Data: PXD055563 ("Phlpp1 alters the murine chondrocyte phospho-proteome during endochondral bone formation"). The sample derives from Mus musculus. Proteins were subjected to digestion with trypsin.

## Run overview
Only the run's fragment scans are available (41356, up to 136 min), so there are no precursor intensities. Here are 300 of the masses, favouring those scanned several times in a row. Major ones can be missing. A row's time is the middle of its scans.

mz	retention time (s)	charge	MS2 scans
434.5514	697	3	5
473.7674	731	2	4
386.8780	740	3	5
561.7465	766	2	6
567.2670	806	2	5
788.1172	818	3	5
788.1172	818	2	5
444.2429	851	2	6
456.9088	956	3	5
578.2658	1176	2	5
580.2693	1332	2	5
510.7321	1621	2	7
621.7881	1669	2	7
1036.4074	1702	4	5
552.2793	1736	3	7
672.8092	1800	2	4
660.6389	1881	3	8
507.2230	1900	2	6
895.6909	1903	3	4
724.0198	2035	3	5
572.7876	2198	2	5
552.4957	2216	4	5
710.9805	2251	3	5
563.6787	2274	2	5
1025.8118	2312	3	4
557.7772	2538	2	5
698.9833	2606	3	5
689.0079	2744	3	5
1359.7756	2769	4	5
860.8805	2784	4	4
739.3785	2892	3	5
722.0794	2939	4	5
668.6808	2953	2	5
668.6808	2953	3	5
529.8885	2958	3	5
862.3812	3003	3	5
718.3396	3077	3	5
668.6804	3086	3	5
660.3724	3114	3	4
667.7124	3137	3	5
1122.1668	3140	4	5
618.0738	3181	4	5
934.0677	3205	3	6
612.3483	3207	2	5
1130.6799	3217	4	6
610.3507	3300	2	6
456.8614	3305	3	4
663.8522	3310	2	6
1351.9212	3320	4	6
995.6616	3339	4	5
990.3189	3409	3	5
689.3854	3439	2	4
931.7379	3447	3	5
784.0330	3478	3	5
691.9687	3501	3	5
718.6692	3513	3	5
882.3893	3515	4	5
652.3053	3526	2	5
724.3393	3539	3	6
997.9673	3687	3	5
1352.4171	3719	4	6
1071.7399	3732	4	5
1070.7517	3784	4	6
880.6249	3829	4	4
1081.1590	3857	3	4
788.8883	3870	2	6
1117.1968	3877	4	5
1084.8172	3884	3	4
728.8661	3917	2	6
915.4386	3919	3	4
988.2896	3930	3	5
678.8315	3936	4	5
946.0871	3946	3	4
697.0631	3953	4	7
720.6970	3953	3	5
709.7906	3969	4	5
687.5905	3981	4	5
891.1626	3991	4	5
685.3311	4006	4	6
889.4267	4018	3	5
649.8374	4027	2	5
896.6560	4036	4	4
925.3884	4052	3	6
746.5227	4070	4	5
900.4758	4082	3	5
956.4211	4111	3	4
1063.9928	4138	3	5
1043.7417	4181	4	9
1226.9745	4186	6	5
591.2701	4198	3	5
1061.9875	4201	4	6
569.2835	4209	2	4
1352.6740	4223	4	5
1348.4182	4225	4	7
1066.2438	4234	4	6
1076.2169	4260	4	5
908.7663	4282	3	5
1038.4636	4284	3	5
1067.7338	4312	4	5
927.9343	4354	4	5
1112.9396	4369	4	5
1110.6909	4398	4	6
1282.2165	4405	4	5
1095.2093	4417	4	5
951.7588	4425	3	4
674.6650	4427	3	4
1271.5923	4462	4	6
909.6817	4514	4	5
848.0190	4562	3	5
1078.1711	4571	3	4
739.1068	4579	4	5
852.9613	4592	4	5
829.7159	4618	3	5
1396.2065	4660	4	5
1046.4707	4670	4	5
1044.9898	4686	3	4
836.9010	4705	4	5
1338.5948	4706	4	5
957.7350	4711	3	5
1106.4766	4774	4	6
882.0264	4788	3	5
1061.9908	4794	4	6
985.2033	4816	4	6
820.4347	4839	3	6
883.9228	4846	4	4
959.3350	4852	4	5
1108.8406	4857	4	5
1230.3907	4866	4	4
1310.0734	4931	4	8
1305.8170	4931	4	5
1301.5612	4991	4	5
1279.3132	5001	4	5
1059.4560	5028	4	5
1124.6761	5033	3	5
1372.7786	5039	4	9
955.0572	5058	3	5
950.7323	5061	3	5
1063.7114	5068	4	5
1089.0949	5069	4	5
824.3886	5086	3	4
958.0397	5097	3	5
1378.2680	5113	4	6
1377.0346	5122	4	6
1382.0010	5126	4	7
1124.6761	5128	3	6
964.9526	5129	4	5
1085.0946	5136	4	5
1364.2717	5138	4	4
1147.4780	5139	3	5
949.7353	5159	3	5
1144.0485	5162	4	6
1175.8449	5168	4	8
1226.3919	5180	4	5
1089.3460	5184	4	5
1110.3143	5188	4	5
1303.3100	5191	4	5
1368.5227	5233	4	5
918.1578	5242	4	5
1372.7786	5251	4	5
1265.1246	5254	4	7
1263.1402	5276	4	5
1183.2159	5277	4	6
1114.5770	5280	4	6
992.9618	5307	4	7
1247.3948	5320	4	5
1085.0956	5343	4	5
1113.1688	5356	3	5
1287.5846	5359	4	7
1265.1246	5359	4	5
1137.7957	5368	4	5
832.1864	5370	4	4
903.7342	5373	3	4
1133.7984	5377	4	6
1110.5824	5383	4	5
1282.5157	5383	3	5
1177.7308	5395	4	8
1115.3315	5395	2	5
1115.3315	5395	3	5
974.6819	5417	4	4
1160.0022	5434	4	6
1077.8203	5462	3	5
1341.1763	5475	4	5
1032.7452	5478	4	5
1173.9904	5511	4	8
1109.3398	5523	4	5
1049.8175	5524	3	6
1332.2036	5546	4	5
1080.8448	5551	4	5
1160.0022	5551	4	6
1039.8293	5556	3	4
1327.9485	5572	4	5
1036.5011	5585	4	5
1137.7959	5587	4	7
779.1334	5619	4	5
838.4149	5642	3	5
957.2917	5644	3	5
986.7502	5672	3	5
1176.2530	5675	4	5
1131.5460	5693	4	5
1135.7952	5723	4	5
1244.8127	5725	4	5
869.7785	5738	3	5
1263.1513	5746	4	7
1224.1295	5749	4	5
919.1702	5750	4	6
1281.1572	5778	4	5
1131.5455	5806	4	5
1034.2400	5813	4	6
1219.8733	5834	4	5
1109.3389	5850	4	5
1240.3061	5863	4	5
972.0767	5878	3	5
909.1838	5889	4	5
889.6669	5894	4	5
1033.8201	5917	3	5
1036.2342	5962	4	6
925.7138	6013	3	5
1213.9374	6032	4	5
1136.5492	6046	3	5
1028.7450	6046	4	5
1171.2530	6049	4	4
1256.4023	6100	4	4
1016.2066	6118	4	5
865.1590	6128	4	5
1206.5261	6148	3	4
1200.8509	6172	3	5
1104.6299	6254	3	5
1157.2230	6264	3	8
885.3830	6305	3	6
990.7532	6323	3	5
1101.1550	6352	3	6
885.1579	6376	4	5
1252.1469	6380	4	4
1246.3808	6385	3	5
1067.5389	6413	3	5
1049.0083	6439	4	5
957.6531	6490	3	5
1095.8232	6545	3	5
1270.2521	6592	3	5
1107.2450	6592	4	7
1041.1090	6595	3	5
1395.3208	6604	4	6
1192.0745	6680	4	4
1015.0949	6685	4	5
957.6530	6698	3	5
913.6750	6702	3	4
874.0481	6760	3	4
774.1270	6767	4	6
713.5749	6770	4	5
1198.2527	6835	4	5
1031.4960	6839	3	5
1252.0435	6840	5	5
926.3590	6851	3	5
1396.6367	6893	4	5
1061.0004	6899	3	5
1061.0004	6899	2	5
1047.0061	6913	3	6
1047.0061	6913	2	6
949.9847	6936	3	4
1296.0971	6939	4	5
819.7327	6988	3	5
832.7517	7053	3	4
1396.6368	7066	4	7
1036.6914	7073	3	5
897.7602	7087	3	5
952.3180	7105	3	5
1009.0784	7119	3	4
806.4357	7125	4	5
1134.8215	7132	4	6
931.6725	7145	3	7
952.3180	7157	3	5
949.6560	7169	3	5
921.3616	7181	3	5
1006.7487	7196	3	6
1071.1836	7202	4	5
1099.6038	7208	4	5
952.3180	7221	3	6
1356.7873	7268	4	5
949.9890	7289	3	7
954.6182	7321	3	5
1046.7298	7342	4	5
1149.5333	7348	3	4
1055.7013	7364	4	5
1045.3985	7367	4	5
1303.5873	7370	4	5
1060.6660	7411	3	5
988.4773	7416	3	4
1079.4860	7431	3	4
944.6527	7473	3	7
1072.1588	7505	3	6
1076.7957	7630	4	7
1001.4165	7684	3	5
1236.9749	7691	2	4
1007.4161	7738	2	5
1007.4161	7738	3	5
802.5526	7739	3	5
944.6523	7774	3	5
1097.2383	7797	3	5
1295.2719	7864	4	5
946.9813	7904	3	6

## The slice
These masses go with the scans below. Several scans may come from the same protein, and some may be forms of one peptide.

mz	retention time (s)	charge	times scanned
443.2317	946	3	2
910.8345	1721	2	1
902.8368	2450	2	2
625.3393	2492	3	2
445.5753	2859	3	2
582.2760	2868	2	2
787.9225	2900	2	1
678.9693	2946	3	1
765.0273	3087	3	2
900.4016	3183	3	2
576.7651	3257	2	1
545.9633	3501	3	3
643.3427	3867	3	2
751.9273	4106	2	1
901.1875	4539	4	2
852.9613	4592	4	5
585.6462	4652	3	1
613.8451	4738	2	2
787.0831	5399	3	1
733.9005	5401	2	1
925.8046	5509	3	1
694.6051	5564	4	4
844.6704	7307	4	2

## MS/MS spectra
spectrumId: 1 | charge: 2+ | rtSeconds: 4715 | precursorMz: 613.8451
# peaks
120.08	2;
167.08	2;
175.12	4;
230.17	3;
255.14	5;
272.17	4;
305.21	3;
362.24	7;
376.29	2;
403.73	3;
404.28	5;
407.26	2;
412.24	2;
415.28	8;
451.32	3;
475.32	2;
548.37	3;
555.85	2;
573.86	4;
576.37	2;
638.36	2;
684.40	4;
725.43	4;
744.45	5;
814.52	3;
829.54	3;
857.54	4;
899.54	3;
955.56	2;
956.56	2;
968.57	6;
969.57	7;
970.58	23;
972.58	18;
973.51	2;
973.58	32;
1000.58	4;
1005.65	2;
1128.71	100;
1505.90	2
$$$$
Interpreted peaks: y1 = 175.12; y2 = 272.17; b1 = 404.28; b2 = 475.32; b3 = 576.37; y2-NH3 = 255.14; y7-H3PO4 = 725.43; b5-H3PO4 = 744.45; b6-H3PO4 = 857.54; a1 = 376.29; a3 = 548.37; tag ion = 305.21
Assignment: [TMTpro]-VATVS[Phospho]LPR - 90%

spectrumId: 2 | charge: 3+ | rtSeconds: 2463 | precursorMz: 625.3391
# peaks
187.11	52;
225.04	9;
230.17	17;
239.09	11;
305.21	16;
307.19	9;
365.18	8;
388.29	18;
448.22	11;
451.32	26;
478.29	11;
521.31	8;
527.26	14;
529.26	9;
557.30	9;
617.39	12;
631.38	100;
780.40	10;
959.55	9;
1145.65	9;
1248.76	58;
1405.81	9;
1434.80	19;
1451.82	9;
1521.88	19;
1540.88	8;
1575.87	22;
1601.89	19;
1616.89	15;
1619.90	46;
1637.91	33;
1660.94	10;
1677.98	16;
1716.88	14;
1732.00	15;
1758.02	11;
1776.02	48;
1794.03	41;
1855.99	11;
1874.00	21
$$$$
Interpreted peaks: y2 = 187.11; y6 = 529.26; y9 = 1145.65; b3^2 = 365.18; b3-H3PO4 = 631.38; b5-H2O^2 = 448.22; precursor = 1874.00; internal-PSK[TMTpro] = 617.39; tag ion = 305.21
Assignment: [TMTpro]-RTS[Phospho]PSK[TMTpro]PSSAPA - 60% / [TMTpro]-RT[Phospho]SPSK[TMTpro]PSSAPA - 10%
The doubt is over which residue is modified.

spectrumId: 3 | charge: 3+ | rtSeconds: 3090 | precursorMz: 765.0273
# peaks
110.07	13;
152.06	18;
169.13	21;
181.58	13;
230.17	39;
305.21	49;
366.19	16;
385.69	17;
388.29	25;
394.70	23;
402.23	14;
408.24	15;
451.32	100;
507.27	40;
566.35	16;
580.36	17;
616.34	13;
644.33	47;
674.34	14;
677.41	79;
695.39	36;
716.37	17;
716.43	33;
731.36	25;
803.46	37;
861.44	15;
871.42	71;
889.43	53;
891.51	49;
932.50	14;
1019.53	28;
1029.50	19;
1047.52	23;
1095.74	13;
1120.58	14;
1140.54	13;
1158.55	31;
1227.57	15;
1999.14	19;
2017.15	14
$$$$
Interpreted peaks: y1 = 451.32; y2 = 580.36; y3 = 677.41; b2 = 507.27; b3 = 644.33; b4 = 731.36; b4^2 = 366.19; b5^2 = 394.70; b6 = 889.43; y5-H3PO4 = 803.46; y5-H3PO4^2 = 402.23; y6-H3PO4 = 932.50; y7-H3PO4 = 1019.53; y8-H3PO4 = 1120.58; b5-H2O^2 = 385.69; b6-H2O = 871.42; b8-H2O = 1158.55; a3 = 616.34; a6 = 861.44; imm(H) = 110.07; tag ion = 305.21
Assignment: [TMTpro]-SDHSGTWTSEGS[Phospho]PEK[TMTpro] - 99%

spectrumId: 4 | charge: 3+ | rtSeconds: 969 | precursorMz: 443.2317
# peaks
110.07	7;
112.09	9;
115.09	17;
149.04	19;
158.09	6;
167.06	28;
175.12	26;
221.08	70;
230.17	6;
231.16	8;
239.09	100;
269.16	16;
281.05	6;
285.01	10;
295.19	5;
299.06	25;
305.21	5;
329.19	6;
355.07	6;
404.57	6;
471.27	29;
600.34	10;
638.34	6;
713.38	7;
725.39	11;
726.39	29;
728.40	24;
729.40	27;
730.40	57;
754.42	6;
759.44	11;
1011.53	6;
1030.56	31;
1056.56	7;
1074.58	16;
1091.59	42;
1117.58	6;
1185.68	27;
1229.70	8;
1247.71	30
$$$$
Interpreted peaks: y1 = 175.12; y4 = 471.27; b1^2 = 231.16; b2^2 = 295.19; y1-NH3 = 158.09; b4-H3PO4 = 759.44; imm(R-NH3) = 112.09; tag ion = 305.21
Assignment: [TMTpro]-RQTS[Phospho]PQAR - 80% / [TMTpro]-RQT[Phospho]SPQAR - 10%
The doubt is over which residue is modified.

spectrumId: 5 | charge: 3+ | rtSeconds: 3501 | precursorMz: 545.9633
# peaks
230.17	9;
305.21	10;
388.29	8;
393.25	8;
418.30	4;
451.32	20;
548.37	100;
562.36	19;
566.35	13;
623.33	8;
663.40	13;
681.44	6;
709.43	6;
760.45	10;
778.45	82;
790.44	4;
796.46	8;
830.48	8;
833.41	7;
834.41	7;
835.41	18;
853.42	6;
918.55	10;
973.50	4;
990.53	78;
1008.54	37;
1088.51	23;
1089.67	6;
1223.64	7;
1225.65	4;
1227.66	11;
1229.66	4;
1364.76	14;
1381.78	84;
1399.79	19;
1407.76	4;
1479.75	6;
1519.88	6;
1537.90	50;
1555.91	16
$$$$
Interpreted peaks: y1 = 451.32; y2 = 548.37; y3 = 663.40; y4 = 760.45; b2 = 562.36; b3 = 709.43; b6 = 1088.51; b4-H3PO4 = 778.45; b6-H3PO4 = 990.53; a3 = 681.44; tag ion = 305.21
Assignment: [TMTpro]-TRFS[Phospho]PDPK[TMTpro] - 99%

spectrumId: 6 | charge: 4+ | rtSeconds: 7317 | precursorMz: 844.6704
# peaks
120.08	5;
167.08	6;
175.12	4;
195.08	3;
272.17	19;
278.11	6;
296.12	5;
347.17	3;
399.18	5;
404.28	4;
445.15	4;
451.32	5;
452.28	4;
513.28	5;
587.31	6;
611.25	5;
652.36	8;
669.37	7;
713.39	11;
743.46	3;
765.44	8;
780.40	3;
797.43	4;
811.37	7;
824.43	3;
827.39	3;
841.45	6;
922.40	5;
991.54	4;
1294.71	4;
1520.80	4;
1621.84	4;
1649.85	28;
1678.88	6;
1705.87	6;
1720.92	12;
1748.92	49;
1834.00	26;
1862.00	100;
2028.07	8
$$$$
Interpreted peaks: y1 = 175.12; y2 = 272.17; y5 = 611.25; y7 = 811.37; b1 = 452.28; b3 = 652.36; b4 = 765.44; b6 = 991.54; b8 = 1294.71; b10 = 1520.80; b11 = 1649.85; b12 = 1748.92; b13 = 1862.00; y5-H3PO4 = 513.28; y7-H3PO4 = 713.39; y8-H3PO4 = 841.45; y8-NH3 = 922.40; b15-H3PO4 = 2028.07; a11 = 1621.84; a12 = 1720.92; a13 = 1834.00; imm(F) = 120.08
Assignment: [TMTpro]-FAELPEFRPEEVLPS[Phospho]PTLQSLATS[Phospho]PR - 85% / [TMTpro]-FAELPEFRPEEVLPSPT[Phospho]LQSLATS[Phospho]PR - 5% / [TMTpro]-FAELPEFRPEEVLPS[Phospho]PTLQSLAT[Phospho]SPR - 5%
The doubt is over which residue is modified.

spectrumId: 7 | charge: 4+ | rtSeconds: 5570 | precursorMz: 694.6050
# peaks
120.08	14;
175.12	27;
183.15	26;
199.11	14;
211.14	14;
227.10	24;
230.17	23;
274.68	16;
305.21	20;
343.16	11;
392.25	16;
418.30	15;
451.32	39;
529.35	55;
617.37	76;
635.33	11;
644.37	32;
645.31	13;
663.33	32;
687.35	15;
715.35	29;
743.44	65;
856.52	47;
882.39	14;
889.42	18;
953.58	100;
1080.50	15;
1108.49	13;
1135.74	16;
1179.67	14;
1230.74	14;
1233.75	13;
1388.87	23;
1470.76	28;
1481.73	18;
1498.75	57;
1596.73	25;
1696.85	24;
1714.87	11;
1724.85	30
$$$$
Interpreted peaks: y1 = 175.12; y4 = 529.35; y5 = 644.37; y6 = 743.44; y7 = 856.52; y8 = 953.58; y10 = 1179.67; b1 = 392.25; b2^2 = 274.68; b3 = 715.35; b11 = 1596.73; b3-H3PO4 = 617.37; b11-H3PO4 = 1498.75; b13-H3PO4 = 1724.85; a3 = 687.35; internal-PL-CO = 183.15; internal-EP-CO = 199.11; internal-PL = 211.14; internal-EP = 227.10; internal-VDQ = 343.16; tag ion = 305.21
Assignment: [TMTpro]-SRS[Phospho]PPDRDATEPEPLVDQLIR - 98%

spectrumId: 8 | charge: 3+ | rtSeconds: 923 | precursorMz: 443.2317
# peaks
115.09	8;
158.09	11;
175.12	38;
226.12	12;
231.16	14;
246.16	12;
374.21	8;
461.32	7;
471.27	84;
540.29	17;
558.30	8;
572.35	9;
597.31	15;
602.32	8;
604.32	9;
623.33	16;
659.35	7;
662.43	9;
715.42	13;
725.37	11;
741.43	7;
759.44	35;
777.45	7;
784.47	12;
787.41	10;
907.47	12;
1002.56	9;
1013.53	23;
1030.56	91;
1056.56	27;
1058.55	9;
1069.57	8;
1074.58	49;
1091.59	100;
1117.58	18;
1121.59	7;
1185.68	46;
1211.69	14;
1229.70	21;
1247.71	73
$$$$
Interpreted peaks: y1 = 175.12; y2 = 246.16; y3 = 374.21; y4 = 471.27; b1 = 461.32; b1^2 = 231.16; y1-NH3 = 158.09; y5-H3PO4 = 540.29; b2-NH3 = 572.35; b4-H3PO4 = 759.44; a3 = 662.43
Assignment: [TMTpro]-RQTS[Phospho]PQAR - 75% / [TMTpro]-RQT[Phospho]SPQAR - 20%
The doubt is over which residue is modified.

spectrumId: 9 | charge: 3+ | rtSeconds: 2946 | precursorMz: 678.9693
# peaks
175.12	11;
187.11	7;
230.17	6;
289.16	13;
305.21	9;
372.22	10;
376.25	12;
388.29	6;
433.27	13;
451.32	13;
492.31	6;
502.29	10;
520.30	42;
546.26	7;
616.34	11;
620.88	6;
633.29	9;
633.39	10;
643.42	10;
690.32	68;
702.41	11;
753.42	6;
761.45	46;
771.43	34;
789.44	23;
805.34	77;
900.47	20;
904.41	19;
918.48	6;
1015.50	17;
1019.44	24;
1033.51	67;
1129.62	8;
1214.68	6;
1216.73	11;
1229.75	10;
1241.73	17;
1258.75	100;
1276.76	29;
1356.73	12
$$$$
Interpreted peaks: y1 = 175.12; y2 = 289.16; y4 = 546.26; y5 = 633.29; y6 = 690.32; y7 = 805.34; y8 = 904.41; y9 = 1019.44; b1 = 376.25; b2 = 433.27; b3 = 520.30; b4 = 633.39; b3-H2O = 502.29; b5-H3PO4 = 702.41; b6-H3PO4 = 789.44; b7-H3PO4 = 918.48; b8-H3PO4 = 1033.51; a3 = 492.31; tag ion = 305.21
Assignment: [TMTpro]-AGSLS[Phospho]SEDVDGSQENR - 65% / [TMTpro]-AGSLSS[Phospho]EDVDGSQENR - 35%
The doubt is over which residue is modified.

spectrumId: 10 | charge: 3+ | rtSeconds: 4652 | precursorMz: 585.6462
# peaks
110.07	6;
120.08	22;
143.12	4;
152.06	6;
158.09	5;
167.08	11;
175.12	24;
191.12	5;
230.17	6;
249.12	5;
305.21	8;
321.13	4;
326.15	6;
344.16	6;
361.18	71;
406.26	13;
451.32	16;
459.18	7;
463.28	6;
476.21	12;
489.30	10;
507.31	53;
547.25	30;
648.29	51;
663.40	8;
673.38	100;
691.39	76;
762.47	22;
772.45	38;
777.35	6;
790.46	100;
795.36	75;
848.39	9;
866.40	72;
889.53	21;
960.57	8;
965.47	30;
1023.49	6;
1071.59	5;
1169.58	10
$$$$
Interpreted peaks: y1 = 175.12; y3 = 361.18; y4 = 476.21; y5 = 547.25; y6 = 648.29; y7 = 795.36; y8 = 866.40; y9 = 965.47; b1 = 406.26; b2 = 507.31; b4 = 691.39; b5 = 790.46; b6 = 889.53; b7 = 960.57; y1-NH3 = 158.09; y3-NH3 = 344.16; y4-NH3 = 459.18; y7-H2O = 777.35; y8-H2O = 848.39; b2-H2O = 489.30; b4-H2O = 673.38; b5-H2O = 772.45; a4 = 663.40; a5 = 762.47; internal-FT = 249.12; imm(F) = 120.08; tag ion = 305.21
Assignment: [TMTpro]-TTPSVVAFTADGER - 99%

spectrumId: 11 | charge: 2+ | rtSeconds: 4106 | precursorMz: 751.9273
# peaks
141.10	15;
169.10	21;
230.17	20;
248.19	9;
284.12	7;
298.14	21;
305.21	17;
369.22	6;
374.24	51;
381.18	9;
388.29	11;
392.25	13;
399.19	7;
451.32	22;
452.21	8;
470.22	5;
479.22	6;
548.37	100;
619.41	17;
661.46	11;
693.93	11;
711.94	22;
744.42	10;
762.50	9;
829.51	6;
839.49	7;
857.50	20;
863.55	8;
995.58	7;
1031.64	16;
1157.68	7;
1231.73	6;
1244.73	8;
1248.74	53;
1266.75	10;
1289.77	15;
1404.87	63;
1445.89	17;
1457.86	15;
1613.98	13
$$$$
Interpreted peaks: y1 = 451.32; y2 = 548.37; y3 = 661.46; y4 = 762.50; y5 = 863.55; y7 = 1031.64; b5-H3PO4 = 744.42; b6-H3PO4 = 857.50; tag ion = 305.21
Assignment: [TMTpro]-S[Phospho]PATTLPK[TMTpro] - 99%

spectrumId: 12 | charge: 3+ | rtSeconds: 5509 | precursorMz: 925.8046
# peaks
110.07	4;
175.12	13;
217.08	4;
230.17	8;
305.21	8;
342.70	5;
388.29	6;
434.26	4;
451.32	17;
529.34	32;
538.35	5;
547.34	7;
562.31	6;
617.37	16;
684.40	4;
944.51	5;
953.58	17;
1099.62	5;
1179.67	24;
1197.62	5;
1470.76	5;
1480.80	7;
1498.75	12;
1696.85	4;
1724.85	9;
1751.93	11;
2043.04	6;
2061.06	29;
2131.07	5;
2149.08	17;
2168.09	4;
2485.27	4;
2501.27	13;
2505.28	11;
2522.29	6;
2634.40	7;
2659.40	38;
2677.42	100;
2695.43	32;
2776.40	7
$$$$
Same neutral mass as scan 7, in a different charge state. Recurring here: that scan's y1, y4, y8 and y10.
Interpreted peaks: y1 = 175.12; y4 = 529.34; y8 = 953.58; y10 = 1179.67; y13 = 1480.80; y15 = 1751.93; y18 = 2061.06; y18-H2O = 2043.04; b3-H3PO4 = 617.37; b8-H3PO4 = 1197.62; b11-H3PO4 = 1498.75; b13-H3PO4 = 1724.85; b17-H3PO4 = 2149.08; tag ion = 305.21
Assignment: [TMTpro]-SRS[Phospho]PPDRDATEPEPLVDQLIR - 70% / [TMTpro]-S[Phospho]RSPPDRDATEPEPLVDQLIR - 20%
The doubt is over which residue is modified.

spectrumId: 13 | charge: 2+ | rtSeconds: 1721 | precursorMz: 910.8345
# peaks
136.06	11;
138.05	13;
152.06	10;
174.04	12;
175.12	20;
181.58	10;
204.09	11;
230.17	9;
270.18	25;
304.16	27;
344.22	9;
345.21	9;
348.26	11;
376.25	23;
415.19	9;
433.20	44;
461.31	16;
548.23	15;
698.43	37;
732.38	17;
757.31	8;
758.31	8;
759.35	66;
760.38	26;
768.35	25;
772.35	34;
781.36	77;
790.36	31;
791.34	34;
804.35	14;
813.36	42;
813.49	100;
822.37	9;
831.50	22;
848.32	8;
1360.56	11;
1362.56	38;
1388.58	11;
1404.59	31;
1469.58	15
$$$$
Interpreted peaks: y1 = 175.12; y2 = 304.16; y3 = 433.20; y4 = 548.23; b1 = 376.25; y3-H2O = 415.19; b5-H3PO4 = 760.38; a1 = 348.26
Assignment: [TMTpro]-AAS[Phospho]EDM[Oxidation]TS[Phospho]DEER - 65% / [TMTpro]-AAS[Phospho]EDM[Oxidation]T[Phospho]SDEER - 30%
The doubt is over which residue is modified.

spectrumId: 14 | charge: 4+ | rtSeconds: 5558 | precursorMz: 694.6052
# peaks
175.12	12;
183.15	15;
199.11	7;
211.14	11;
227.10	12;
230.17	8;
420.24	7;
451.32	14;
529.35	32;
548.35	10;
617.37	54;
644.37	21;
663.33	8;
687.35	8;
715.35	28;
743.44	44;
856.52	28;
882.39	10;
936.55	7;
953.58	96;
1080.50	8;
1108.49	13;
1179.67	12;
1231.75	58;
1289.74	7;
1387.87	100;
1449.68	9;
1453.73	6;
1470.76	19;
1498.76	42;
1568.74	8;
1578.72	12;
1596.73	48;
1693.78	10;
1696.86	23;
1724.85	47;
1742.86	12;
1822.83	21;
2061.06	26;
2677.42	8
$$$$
The same precursor as scan 7 and at about the same time. Recurring here: scan 7's b11, y1, y4, y5, y6, y7, y8 and y10.
Interpreted peaks: y1 = 175.12; y4 = 529.35; y5 = 644.37; y6 = 743.44; y7 = 856.52; y8 = 953.58; y10 = 1179.67; y18 = 2061.06; b2 = 548.35; b3 = 715.35; b11 = 1596.73; b12 = 1693.78; b13 = 1822.83; y8-NH3 = 936.55; b3-H3PO4 = 617.37; b10-H2O = 1449.68; b11-H3PO4 = 1498.76; b11-H2O = 1578.72; b13-H3PO4 = 1724.85; a3 = 687.35; a11 = 1568.74; internal-PL-CO = 183.15; internal-EP-CO = 199.11; internal-PL = 211.14; internal-EP = 227.10
Assignment: [TMTpro]-SRS[Phospho]PPDRDATEPEPLVDQLIR - 98%

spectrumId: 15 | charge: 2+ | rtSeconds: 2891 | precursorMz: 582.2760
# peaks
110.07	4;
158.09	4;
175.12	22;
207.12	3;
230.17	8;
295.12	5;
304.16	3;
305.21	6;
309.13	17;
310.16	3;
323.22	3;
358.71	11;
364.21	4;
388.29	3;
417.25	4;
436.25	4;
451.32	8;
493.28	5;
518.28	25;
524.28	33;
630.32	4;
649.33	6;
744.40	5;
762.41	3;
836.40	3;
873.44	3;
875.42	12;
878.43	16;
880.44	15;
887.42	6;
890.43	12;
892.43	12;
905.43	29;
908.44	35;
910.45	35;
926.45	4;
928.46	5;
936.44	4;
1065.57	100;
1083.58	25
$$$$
Interpreted peaks: y1 = 175.12; y2 = 304.16; y3 = 417.25; b1 = 436.25; b2 = 493.28; y1-NH3 = 158.09; y6-H3PO4 = 630.32; b4-H3PO4 = 649.33; b5-H3PO4 = 762.41; tag ion = 305.21
Assignment: [TMTpro]-MGSS[Phospho]IER - 75% / [TMTpro]-MGSS[Phospho]LER - 10%
Leucine and isoleucine cannot be told apart here.

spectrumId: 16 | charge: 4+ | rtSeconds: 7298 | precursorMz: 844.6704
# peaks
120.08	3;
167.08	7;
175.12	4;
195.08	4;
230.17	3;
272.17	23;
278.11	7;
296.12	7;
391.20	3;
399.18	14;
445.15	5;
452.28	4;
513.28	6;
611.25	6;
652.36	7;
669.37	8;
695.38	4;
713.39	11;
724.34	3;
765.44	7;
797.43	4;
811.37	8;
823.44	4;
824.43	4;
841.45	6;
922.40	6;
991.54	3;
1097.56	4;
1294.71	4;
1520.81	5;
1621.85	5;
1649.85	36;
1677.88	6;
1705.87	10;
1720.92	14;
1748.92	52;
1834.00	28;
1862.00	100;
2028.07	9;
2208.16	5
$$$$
Same precursor as scan 6 and at about the same time. The peaks in common include scan 6's b10, b11, b12, b13, y1, y2, y5 and y7.
Interpreted peaks: y1 = 175.12; y2 = 272.17; y5 = 611.25; y6 = 724.34; y7 = 811.37; b1 = 452.28; b3 = 652.36; b4 = 765.44; b6 = 991.54; b8 = 1294.71; b10 = 1520.81; b11 = 1649.85; b12 = 1748.92; b13 = 1862.00; y5-H3PO4 = 513.28; y7-H3PO4 = 713.39; y8-H3PO4 = 841.45; y8-NH3 = 922.40; b15-H3PO4 = 2028.07; a11 = 1621.85; a12 = 1720.92; a13 = 1834.00; imm(F) = 120.08
Assignment: [TMTpro]-FAELPEFRPEEVLPS[Phospho]PTLQSLATS[Phospho]PR - 85% / [TMTpro]-FAELPEFRPEEVLPSPT[Phospho]LQSLATS[Phospho]PR - 5% / [TMTpro]-FAELPEFRPEEVLPS[Phospho]PTLQSLAT[Phospho]SPR - 5%
The doubt is over which residue is modified.

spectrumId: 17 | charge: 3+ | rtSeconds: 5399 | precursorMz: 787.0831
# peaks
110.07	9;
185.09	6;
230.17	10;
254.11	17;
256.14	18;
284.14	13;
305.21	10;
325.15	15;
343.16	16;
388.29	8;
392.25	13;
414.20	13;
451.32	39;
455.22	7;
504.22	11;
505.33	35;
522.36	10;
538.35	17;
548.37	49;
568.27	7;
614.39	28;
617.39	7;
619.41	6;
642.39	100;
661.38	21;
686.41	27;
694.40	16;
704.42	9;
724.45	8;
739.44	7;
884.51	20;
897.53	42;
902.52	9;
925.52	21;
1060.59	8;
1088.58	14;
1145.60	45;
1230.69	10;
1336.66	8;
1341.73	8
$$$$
Interpreted peaks: y1 = 451.32; y2 = 548.37; b1 = 392.25; b2 = 505.33; b3 = 642.39; b4 = 739.44; b5 = 925.52; b6 = 1088.58; b7 = 1145.60; y3-H3PO4 = 617.39; y4-H3PO4 = 704.42; y6-H3PO4 = 902.52; b9-H2O = 1341.73; a3 = 614.39; a5 = 897.53; a6 = 1060.59; internal-PW-CO = 256.14; internal-PW = 284.14; internal-PWYG = 504.22; imm(H) = 110.07; tag ion = 305.21
Assignment: [TMTpro]-SLHPWYGITPTSS[Phospho]PK[TMTpro] - 85% / [TMTpro]-SLHPWYGITPTS[Phospho]SPK[TMTpro] - 5%
The doubt is over which residue is modified.

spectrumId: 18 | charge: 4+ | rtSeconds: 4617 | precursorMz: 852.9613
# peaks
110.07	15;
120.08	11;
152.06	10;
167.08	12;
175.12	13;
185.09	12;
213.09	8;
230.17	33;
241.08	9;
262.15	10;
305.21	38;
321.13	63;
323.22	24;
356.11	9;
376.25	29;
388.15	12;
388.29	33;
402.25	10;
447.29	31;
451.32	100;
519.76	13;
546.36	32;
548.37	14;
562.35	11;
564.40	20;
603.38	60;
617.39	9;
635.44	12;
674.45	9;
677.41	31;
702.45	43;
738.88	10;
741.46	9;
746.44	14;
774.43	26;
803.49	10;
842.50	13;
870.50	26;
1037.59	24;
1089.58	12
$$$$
Interpreted peaks: y1 = 451.32; y3 = 677.41; y6^2 = 519.76; b1 = 376.25; b2 = 447.29; b3 = 546.36; b4 = 603.38; b5 = 702.45; b6 = 803.49; b9 = 1089.58; y2-H2O = 562.35; y4-H3PO4 = 746.44; y7-H3PO4 = 1037.59; b7-H2O = 842.50; a5 = 674.45; internal-TGND = 388.15; internal-PPNK[TMTpro] = 741.46; internal-PPNK[TMTpro]E = 870.50; tag ion = 305.21
Assignment: [TMTpro]-AAVGVTGNDITTPPNK[TMTpro]EPPPS[Phospho]PEK[TMTpro] - 99%

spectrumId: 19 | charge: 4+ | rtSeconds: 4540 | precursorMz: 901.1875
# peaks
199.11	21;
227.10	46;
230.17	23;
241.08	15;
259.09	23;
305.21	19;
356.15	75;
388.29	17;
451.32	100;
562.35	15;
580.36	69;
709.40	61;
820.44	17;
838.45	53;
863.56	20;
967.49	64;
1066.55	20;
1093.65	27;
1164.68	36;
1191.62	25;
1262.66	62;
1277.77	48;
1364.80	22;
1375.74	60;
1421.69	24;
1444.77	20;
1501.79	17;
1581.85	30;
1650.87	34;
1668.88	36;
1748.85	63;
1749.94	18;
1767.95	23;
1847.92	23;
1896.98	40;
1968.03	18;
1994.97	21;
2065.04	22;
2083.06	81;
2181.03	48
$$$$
Interpreted peaks: y1 = 451.32; y2 = 580.36; y3 = 709.40; y4 = 838.45; y5 = 967.49; y6 = 1066.55; y9 = 1421.69; b5 = 1191.62; b6 = 1262.66; b7 = 1375.74; b13 = 1994.97; b15 = 2181.03; y2-H2O = 562.35; y4-H2O = 820.44; b3-H3PO4 = 863.56; b5-H3PO4 = 1093.65; b6-H3PO4 = 1164.68; b7-H3PO4 = 1277.77; b8-H3PO4 = 1364.80; b8-H2O = 1444.77; b9-H2O = 1501.79; b10-H3PO4 = 1581.85; b11-H3PO4 = 1668.88; b11-H2O = 1748.85; b12-H3PO4 = 1767.95; b12-H2O = 1847.92; b13-H3PO4 = 1896.98; b14-H3PO4 = 1968.03; b15-H3PO4 = 2083.06; internal-PE-CO = 199.11; internal-PE = 227.10; internal-EE-H2O = 241.08; internal-EE = 259.09; internal-PEE = 356.15; tag ion = 305.21
Assignment: [TMTpro]-K[TMTpro]GS[Phospho]TEALSGC[Carbamidomethyl]SVEADPEEVEEEEK[TMTpro] - 85% / [TMTpro]-K[TMTpro]GST[Phospho]EALSGC[Carbamidomethyl]SVEADPEEVEEEEK[TMTpro] - 15%
The doubt is over which residue is modified.

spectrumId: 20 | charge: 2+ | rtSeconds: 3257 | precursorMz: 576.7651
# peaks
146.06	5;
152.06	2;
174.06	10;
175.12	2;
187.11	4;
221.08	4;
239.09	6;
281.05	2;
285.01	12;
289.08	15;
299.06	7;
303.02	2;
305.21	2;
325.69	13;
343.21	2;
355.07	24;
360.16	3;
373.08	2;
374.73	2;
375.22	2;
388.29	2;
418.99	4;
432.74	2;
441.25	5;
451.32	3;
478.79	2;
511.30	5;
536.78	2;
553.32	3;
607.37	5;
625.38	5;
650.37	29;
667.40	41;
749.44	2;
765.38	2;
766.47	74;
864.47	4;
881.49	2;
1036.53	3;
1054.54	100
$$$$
Interpreted peaks: y1 = 175.12; y6 = 765.38; b1 = 174.06; b2 = 289.08; y3-H3PO4 = 343.21; y6-H3PO4 = 667.40; y7-H3PO4 = 766.47; y8-H3PO4 = 881.49; y8-H3PO4^2 = 441.25; a1 = 146.06; a3 = 360.16
Assignment: [Acetyl]-MDVPARVS[Phospho]R - 99%

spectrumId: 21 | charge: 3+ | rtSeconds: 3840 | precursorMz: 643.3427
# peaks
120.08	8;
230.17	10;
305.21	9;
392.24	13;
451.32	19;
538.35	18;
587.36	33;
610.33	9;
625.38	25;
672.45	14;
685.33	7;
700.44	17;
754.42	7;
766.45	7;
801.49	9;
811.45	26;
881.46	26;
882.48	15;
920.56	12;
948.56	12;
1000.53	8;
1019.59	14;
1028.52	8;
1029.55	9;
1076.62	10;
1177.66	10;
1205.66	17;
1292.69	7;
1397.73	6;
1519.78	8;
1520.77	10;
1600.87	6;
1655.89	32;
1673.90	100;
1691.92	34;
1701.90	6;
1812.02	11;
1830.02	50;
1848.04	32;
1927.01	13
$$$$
Interpreted peaks: y1 = 451.32; y2 = 538.35; y3 = 625.38; y4 = 754.42; y5 = 811.45; y6 = 882.48; y7 = 1029.55; b3 = 685.33; b3-H3PO4 = 587.36; b4-H3PO4 = 700.44; b5-H3PO4 = 801.49; b5-H2O = 881.46; b6-H3PO4 = 948.56; b6-H2O = 1028.52; b7-H3PO4 = 1019.59; b8-H3PO4 = 1076.62; b9-H3PO4 = 1205.66; b10-H3PO4 = 1292.69; imm(F) = 120.08; tag ion = 305.21
Assignment: [TMTpro]-RGS[Phospho]LTFAGESSK[TMTpro] - 99%

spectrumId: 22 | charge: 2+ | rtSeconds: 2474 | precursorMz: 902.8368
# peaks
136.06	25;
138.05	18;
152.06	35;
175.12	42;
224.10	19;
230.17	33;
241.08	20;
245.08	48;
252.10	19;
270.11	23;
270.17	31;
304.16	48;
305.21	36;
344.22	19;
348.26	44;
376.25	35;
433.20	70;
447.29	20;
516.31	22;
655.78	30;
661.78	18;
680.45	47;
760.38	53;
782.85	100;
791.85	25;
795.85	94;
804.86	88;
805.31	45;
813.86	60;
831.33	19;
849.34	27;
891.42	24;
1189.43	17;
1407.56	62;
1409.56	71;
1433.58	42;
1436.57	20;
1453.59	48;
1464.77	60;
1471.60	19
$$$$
Interpreted peaks: y1 = 175.12; y2 = 304.16; y3 = 433.20; b1 = 376.25; b2 = 447.29; y7-H3PO4 = 849.34; b3-H3PO4 = 516.31; b5-H3PO4 = 760.38; b6-H3PO4 = 891.42; a1 = 348.26; tag ion = 305.21
Assignment: [TMTpro]-AAS[Phospho]EDMTS[Phospho]DEER - 65% / [TMTpro]-AAS[Phospho]EDMT[Phospho]SDEER - 35%
The doubt is over which residue is modified.

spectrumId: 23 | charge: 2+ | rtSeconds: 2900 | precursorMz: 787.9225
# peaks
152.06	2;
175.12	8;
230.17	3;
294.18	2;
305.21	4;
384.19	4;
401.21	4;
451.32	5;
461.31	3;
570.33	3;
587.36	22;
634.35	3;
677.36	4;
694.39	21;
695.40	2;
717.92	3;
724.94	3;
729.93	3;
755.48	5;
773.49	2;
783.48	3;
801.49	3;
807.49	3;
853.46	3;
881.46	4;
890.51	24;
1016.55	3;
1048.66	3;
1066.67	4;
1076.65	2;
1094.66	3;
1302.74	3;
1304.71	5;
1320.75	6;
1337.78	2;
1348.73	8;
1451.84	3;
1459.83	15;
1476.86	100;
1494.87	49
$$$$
Interpreted peaks: y1 = 175.12; y3 = 401.21; y6 = 694.39; y8 = 890.51; b1 = 461.31; b5 = 881.46; y3-NH3 = 384.19; y6-NH3 = 677.36; y10-H3PO4 = 1016.55; b3-H3PO4 = 587.36; b5-H3PO4 = 783.48; b8-H3PO4 = 1076.65; b10-H3PO4 = 1302.74; a5 = 853.46; internal-PVP = 294.18; tag ion = 305.21
Assignment: [TMTpro]-RGS[Phospho]PVPPVPER - 99%

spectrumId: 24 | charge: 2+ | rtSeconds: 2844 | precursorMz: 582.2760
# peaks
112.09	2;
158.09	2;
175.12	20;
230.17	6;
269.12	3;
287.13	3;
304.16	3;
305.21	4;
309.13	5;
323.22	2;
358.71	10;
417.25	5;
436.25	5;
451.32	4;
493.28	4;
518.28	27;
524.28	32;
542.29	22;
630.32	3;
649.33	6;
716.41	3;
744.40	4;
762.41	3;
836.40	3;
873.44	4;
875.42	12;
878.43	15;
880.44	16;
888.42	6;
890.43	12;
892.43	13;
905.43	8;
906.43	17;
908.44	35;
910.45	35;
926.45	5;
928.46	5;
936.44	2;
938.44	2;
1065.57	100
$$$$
Interpreted peaks: y1 = 175.12; y2 = 304.16; y3 = 417.25; b1 = 436.25; b2 = 493.28; y1-NH3 = 158.09; y2-NH3 = 287.13; y6-H3PO4 = 630.32; b4-H3PO4 = 649.33; b5-H3PO4 = 762.41; imm(R-NH3) = 112.09; tag ion = 305.21
Assignment: [TMTpro]-MGSS[Phospho]IER - 75% / [TMTpro]-MGSS[Phospho]LER - 10%
Leucine and isoleucine cannot be told apart here.

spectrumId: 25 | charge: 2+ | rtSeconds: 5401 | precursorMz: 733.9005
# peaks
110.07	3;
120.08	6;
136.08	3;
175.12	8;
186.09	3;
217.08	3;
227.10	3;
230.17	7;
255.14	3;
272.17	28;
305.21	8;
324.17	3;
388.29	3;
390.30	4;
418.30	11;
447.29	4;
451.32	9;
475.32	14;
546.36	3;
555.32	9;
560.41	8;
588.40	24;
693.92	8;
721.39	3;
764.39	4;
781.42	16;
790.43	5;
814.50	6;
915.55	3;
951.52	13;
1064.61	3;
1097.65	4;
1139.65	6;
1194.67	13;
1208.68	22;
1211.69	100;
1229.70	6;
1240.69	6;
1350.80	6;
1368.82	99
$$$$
Interpreted peaks: y1 = 175.12; y2 = 272.17; b1 = 418.30; b2 = 475.32; b3 = 588.40; b5 = 814.50; b6 = 915.55; y2-NH3 = 255.14; y5-H3PO4 = 555.32; y7-H3PO4 = 781.42; y9-H3PO4 = 951.52; b8-H3PO4 = 1097.65; a1 = 390.30; a3 = 560.41; tag ion = 305.21
Assignment: [TMTpro]-LGIPETIS[Phospho]PR - 99%

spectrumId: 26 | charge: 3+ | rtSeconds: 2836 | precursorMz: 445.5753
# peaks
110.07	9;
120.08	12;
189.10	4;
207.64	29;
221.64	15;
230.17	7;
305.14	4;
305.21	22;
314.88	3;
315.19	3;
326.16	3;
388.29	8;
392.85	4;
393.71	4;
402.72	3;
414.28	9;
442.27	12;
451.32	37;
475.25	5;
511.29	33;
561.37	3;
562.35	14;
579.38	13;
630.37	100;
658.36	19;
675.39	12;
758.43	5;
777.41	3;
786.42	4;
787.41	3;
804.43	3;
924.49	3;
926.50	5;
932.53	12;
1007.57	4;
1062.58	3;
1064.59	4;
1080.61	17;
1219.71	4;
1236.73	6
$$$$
Interpreted peaks: y5 = 475.25; tag ion = 305.21
Assignment: [TMTpro]-EPETVGAQSI - 30%

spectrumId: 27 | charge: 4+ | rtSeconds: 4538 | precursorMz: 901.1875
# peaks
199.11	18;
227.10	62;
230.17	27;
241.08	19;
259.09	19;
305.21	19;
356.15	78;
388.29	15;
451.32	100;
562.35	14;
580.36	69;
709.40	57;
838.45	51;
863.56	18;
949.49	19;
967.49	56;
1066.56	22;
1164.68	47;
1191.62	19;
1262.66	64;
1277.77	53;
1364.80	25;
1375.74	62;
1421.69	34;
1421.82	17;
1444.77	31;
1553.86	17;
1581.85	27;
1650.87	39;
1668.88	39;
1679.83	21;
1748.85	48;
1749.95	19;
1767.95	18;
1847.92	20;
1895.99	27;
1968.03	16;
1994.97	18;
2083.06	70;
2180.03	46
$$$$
The same precursor as scan 19 and at about the same time. Shared peaks include scan 19's b13, y1, y2, y3, y4, y5, y6 and y9.
Interpreted peaks: y1 = 451.32; y2 = 580.36; y3 = 709.40; y4 = 838.45; y5 = 967.49; y6 = 1066.56; y9 = 1421.69; b5 = 1191.62; b6 = 1262.66; b7 = 1375.74; b10 = 1679.83; b13 = 1994.97; y2-H2O = 562.35; b3-H3PO4 = 863.56; b6-H3PO4 = 1164.68; b7-H3PO4 = 1277.77; b8-H3PO4 = 1364.80; b8-H2O = 1444.77; b9-H3PO4 = 1421.82; b10-H3PO4 = 1581.85; b11-H3PO4 = 1668.88; b11-H2O = 1748.85; b12-H3PO4 = 1767.95; b12-H2O = 1847.92; b14-H3PO4 = 1968.03; b15-H3PO4 = 2083.06; internal-PE-CO = 199.11; internal-PE = 227.10; internal-EE-H2O = 241.08; internal-EE = 259.09; internal-PEE = 356.15; tag ion = 305.21
Assignment: [TMTpro]-K[TMTpro]GS[Phospho]TEALSGC[Carbamidomethyl]SVEADPEEVEEEEK[TMTpro] - 80% / [TMTpro]-K[TMTpro]GST[Phospho]EALSGC[Carbamidomethyl]SVEADPEEVEEEEK[TMTpro] - 15%
The doubt is over which residue is modified.

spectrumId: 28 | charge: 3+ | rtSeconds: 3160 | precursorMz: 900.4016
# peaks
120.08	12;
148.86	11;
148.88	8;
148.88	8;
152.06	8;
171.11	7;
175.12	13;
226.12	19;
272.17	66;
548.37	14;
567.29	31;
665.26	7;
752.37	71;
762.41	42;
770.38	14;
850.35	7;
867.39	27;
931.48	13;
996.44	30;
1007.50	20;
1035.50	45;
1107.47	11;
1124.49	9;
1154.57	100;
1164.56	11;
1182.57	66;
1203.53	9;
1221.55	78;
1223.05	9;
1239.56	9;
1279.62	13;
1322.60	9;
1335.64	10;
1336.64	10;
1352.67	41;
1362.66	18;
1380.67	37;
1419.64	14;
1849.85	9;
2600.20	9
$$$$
Interpreted peaks: y1 = 175.12; y2 = 272.17; y5 = 665.26; y7 = 850.35; b4 = 762.41; b7 = 1035.50; b8 = 1182.57; b9 = 1279.62; b10 = 1380.67; b14 = 1849.85; y5-H3PO4 = 567.29; y7-H3PO4 = 752.37; y8-H3PO4 = 867.39; y9-H3PO4 = 996.44; y10-H3PO4 = 1124.49; y11-H3PO4 = 1221.55; y12-H3PO4 = 1322.60; y13-H3PO4 = 1419.64; b8-H2O = 1164.56; b10-H2O = 1362.66; a7 = 1007.50; a8 = 1154.57; a10 = 1352.67; internal-PQ = 226.12; imm(F) = 120.08
Assignment: [TMTpro]-RGEDEGSFPTPQEN[Deamidated]GQPES[Phospho]PR - 90%

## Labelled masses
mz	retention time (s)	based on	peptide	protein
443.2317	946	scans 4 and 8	[TMTpro]-RQTS[Phospho]PQAR (site uncertain)	Ttc28
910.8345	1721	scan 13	[TMTpro]-AAS[Phospho]EDM[Oxidation]TS[Phospho]DEER (site uncertain)	Cic
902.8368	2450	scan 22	[TMTpro]-AAS[Phospho]EDMTS[Phospho]DEER (site uncertain)	Cic
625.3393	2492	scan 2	[TMTpro]-RTS[Phospho]PSK[TMTpro]PSSAPA (uncertain)	Map4, if the peptide is right
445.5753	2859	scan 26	[TMTpro]-EPETVGAQSI (only a guess)	-
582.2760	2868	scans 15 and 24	[TMTpro]-MGSS[Phospho]IER (I or L uncertain)	Hnrnpm
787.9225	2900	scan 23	[TMTpro]-RGS[Phospho]PVPPVPER	Fam83h
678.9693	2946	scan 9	[TMTpro]-AGSLS[Phospho]SEDVDGSQENR (site uncertain)	Bod1l
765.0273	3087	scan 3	[TMTpro]-SDHSGTWTSEGS[Phospho]PEK[TMTpro]	Bod1l
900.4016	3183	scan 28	[TMTpro]-RGEDEGSFPTPQEN[Deamidated]GQPES[Phospho]PR	Fam83h
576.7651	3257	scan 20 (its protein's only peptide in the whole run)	[Acetyl]-MDVPARVS[Phospho]R	Slc19a2 (rests on one peptide)
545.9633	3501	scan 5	[TMTpro]-TRFS[Phospho]PDPK[TMTpro]	Ttc28
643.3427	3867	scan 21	[TMTpro]-RGS[Phospho]LTFAGESSK[TMTpro]	Fam83h
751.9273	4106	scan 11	[TMTpro]-S[Phospho]PATTLPK[TMTpro]	Map4
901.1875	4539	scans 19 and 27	[TMTpro]-K[TMTpro]GS[Phospho]TEALSGC[Carbamidomethyl]SVEADPEEVEEEEK[TMTpro] (site uncertain)	Bod1l
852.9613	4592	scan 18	[TMTpro]-AAVGVTGNDITTPPNK[TMTpro]EPPPS[Phospho]PEK[TMTpro]	Map4
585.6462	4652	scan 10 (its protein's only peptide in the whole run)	[TMTpro]-TTPSVVAFTADGER	Hspa9 (rests on one peptide)
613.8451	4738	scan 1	[TMTpro]-VATVS[Phospho]LPR	Trypsin (P00761) of Sus scrofa, a contaminant
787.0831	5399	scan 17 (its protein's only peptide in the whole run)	[TMTpro]-SLHPWYGITPTSS[Phospho]PK[TMTpro] (site uncertain)	Micall1 (rests on one peptide)
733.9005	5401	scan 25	[TMTpro]-LGIPETIS[Phospho]PR	Bod1l
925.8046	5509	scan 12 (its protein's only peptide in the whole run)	[TMTpro]-SRS[Phospho]PPDRDATEPEPLVDQLIR (site uncertain)	Fbxw8 (rests on one peptide)
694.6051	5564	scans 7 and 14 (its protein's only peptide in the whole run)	[TMTpro]-SRS[Phospho]PPDRDATEPEPLVDQLIR	Fbxw8 (rests on one peptide)
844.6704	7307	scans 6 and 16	[TMTpro]-FAELPEFRPEEVLPS[Phospho]PTLQSLATS[Phospho]PR (site uncertain)	Cic

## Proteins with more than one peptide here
- Scans 3, 9, 19, 25 and 27: 4 peptides of Biorientation of chromosomes in cell division protein 1-like 1 (Bod1l, E9Q6J5). These scans cover residues 1674-1689, 2543-2557, 2679-2702 and 2961-2970 of its 3032 residues.
- Scans 4, 5 and 8: 2 peptides of Tetratricopeptide repeat protein 28 (Ttc28, Q80XJ3). These scans cover residues 2033-2040 and 2070-2077 of its 2450 residues.
- Scans 6, 13, 16 and 22: 2 peptides of Protein capicua homolog (Cic, Q924A2). These scans cover residues 1336-1347 and 2261-2286 of its 2510 residues.
- Scans 11 and 18: 2 peptides of Microtubule-associated protein 4 (Map4, P27546). These scans cover residues 647-670 and 798-805 of its 1125 residues. Scan 2 may belong here too.
- Scans 21, 23 and 28: 3 peptides of Protein FAM83H (Fam83h, Q148V8). These scans cover residues 946-956, 968-979 and 1012-1032 of its 1209 residues.